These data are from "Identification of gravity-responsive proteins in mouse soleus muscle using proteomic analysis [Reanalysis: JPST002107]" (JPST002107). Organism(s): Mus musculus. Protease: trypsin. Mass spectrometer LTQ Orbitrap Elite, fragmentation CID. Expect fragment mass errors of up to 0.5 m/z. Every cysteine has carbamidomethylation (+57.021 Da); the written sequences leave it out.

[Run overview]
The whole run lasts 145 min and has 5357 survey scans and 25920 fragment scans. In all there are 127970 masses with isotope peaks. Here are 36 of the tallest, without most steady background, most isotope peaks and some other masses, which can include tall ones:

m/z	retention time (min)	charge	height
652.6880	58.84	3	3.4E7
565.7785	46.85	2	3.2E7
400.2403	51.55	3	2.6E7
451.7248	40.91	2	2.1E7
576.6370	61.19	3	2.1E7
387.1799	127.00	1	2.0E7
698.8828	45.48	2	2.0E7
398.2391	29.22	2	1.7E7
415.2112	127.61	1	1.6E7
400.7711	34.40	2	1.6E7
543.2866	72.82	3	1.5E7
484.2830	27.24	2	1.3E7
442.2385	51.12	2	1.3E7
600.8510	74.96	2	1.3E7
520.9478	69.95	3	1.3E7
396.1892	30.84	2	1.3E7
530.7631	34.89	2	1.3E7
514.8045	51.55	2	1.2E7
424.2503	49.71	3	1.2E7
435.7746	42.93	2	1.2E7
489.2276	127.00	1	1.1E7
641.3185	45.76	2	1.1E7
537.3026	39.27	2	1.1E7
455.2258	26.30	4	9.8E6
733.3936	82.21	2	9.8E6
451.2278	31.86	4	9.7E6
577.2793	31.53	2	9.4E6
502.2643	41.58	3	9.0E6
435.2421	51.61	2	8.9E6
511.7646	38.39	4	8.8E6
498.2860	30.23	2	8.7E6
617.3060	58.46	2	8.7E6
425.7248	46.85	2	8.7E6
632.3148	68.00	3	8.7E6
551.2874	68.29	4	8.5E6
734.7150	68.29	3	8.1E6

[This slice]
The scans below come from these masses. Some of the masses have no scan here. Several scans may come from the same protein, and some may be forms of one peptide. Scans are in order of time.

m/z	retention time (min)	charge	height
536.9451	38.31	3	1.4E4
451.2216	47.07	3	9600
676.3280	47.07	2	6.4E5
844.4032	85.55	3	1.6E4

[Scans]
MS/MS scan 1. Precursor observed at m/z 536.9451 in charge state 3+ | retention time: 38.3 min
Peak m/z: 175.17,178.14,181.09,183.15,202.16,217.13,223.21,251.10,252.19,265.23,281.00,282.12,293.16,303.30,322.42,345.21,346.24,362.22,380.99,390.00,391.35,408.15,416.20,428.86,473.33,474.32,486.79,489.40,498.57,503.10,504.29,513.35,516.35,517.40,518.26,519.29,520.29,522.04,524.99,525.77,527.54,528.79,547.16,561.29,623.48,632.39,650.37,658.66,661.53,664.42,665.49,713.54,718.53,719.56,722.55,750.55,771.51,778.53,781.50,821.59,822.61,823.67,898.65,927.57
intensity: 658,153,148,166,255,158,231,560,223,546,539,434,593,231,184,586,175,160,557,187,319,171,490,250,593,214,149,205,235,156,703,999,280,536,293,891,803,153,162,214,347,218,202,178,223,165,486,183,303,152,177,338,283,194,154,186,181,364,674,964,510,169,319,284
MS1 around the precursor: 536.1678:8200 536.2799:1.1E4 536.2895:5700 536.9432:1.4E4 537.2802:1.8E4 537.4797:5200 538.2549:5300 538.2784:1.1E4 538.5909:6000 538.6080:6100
Possible sequences: {"IKACTGSLNM(+15.99)TLQR": "99%"}
Identified fragments: y1 (175.17), b4 or b9²⁺ (473.33), y4 (517.40), y3 or b8²⁺ (416.20), y6 (778.53), b9-H2O (927.57), y2 (303.30), b10²⁺ (547.16), y6²⁺ (390.00), y5 (664.42)

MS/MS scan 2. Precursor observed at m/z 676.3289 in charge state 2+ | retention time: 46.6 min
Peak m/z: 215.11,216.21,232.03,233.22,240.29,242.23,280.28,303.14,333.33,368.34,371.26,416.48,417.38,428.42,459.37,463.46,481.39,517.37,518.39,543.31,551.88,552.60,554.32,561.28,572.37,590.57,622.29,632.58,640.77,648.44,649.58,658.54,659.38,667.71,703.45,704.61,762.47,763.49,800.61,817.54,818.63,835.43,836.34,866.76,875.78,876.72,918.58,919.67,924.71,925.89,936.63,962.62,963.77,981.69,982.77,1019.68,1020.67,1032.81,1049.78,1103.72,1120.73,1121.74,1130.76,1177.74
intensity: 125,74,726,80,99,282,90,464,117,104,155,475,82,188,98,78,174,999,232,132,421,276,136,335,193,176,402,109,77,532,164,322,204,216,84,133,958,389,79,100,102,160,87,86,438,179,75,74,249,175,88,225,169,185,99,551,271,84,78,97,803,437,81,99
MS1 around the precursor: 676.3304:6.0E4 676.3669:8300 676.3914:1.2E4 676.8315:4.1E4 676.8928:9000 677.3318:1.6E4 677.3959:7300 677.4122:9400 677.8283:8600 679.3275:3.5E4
Possible sequences: {"ACTGSLNMTLQR": "99%"}
Identified fragments: y4 (517.37), y6 (762.47), y10 (1120.73), b2 (232.03), y9 (1019.68), y5 (648.44), y3 (416.48), y2 (303.14), y7 (875.78), y10 isotope (1121.74), y6 isotope (763.49), y10²⁺ (561.28), y9 isotope (1020.67), y4 isotope (518.39), y8 (962.62), prec-H2O²⁺ (667.71), b6-H2O (572.37), y7 isotope (876.72), y8 isotope (963.77), y5 isotope (649.58), b8 (835.43), b3 (333.33), b8-H2O (817.54), b11 (1177.74), b5-H2O (459.37), y10-NH3 (1103.72), b9 (936.63), b8 isotope (836.34), y3 isotope (417.38), b10 (1049.78), y11²⁺ (640.77), b9-H2O (918.58)

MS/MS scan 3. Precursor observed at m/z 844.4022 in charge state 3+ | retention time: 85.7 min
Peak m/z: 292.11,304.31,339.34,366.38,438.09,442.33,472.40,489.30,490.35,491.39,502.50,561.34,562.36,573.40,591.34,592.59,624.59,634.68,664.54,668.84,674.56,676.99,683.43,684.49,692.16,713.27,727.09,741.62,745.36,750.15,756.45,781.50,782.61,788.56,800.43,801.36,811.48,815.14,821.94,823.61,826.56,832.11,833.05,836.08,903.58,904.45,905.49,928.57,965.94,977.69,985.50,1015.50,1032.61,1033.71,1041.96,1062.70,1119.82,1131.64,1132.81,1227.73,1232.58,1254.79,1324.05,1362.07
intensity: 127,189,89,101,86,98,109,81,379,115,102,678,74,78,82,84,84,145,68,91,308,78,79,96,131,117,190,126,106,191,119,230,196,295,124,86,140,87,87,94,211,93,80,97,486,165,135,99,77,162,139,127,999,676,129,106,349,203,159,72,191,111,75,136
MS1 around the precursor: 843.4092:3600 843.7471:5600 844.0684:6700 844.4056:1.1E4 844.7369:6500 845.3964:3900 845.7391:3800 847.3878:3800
Possible sequences: {"DKLDKYFMEQTVEDNLAWER via the M+1 peak": "90%"}
Identified fragments: y8 (1032.61), y4 (561.34), y8 isotope (1033.71), y7 (903.58), y3 (490.35), y5 (674.56), y6 (788.56), y9 (1131.64), b12²⁺ (750.15), y10 (1232.58), y2 (304.31), y7 isotope (904.45), y9 isotope (1132.81), b16²⁺ (985.50), y3 isotope (491.39), b4 (472.40), b3-H2O (339.34), y15²⁺ (965.94), y4 isotope (562.36)

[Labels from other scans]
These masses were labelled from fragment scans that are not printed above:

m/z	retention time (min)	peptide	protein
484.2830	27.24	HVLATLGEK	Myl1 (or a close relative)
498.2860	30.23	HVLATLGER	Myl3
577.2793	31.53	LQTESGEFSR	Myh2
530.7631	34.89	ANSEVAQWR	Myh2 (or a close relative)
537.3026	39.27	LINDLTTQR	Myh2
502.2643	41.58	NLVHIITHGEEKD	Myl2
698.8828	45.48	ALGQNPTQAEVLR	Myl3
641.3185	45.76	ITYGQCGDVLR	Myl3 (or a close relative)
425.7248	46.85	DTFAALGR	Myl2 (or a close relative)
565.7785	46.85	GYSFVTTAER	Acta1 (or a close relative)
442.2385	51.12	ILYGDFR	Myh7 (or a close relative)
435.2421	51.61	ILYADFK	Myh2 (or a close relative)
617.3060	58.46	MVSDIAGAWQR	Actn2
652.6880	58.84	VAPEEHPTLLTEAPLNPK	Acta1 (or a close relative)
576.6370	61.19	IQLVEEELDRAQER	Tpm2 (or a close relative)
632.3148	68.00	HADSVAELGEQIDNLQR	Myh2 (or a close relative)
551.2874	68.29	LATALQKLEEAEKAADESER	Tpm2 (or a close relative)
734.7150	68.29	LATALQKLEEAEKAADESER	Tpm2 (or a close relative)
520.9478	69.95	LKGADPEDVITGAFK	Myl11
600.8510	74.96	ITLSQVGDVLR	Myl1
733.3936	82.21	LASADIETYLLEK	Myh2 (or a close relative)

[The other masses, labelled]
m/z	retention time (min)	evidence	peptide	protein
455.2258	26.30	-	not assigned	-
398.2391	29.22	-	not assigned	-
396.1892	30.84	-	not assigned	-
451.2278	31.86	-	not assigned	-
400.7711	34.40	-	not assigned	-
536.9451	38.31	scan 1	IKACTGSLNM(+15.99)TLQR	Pdlim5
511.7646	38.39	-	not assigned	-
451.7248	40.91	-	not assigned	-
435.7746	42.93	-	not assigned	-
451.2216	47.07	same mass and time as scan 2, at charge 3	ACTGSLNMTLQR	Pdlim5
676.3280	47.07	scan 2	ACTGSLNMTLQR	Pdlim5
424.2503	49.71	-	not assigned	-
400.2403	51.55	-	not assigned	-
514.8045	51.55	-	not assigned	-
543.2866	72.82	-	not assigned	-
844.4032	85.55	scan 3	DKLDKYFMEQTVEDNLAWER via the M+1 peak	Myom2
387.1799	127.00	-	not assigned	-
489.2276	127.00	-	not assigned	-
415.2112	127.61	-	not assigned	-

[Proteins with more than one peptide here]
- Scans 1 and 2: 2 peptides of PDZ and LIM domain 5 (Pdlim5, Q9CRA2). These scans cover residues 70-83 of its 214 residues.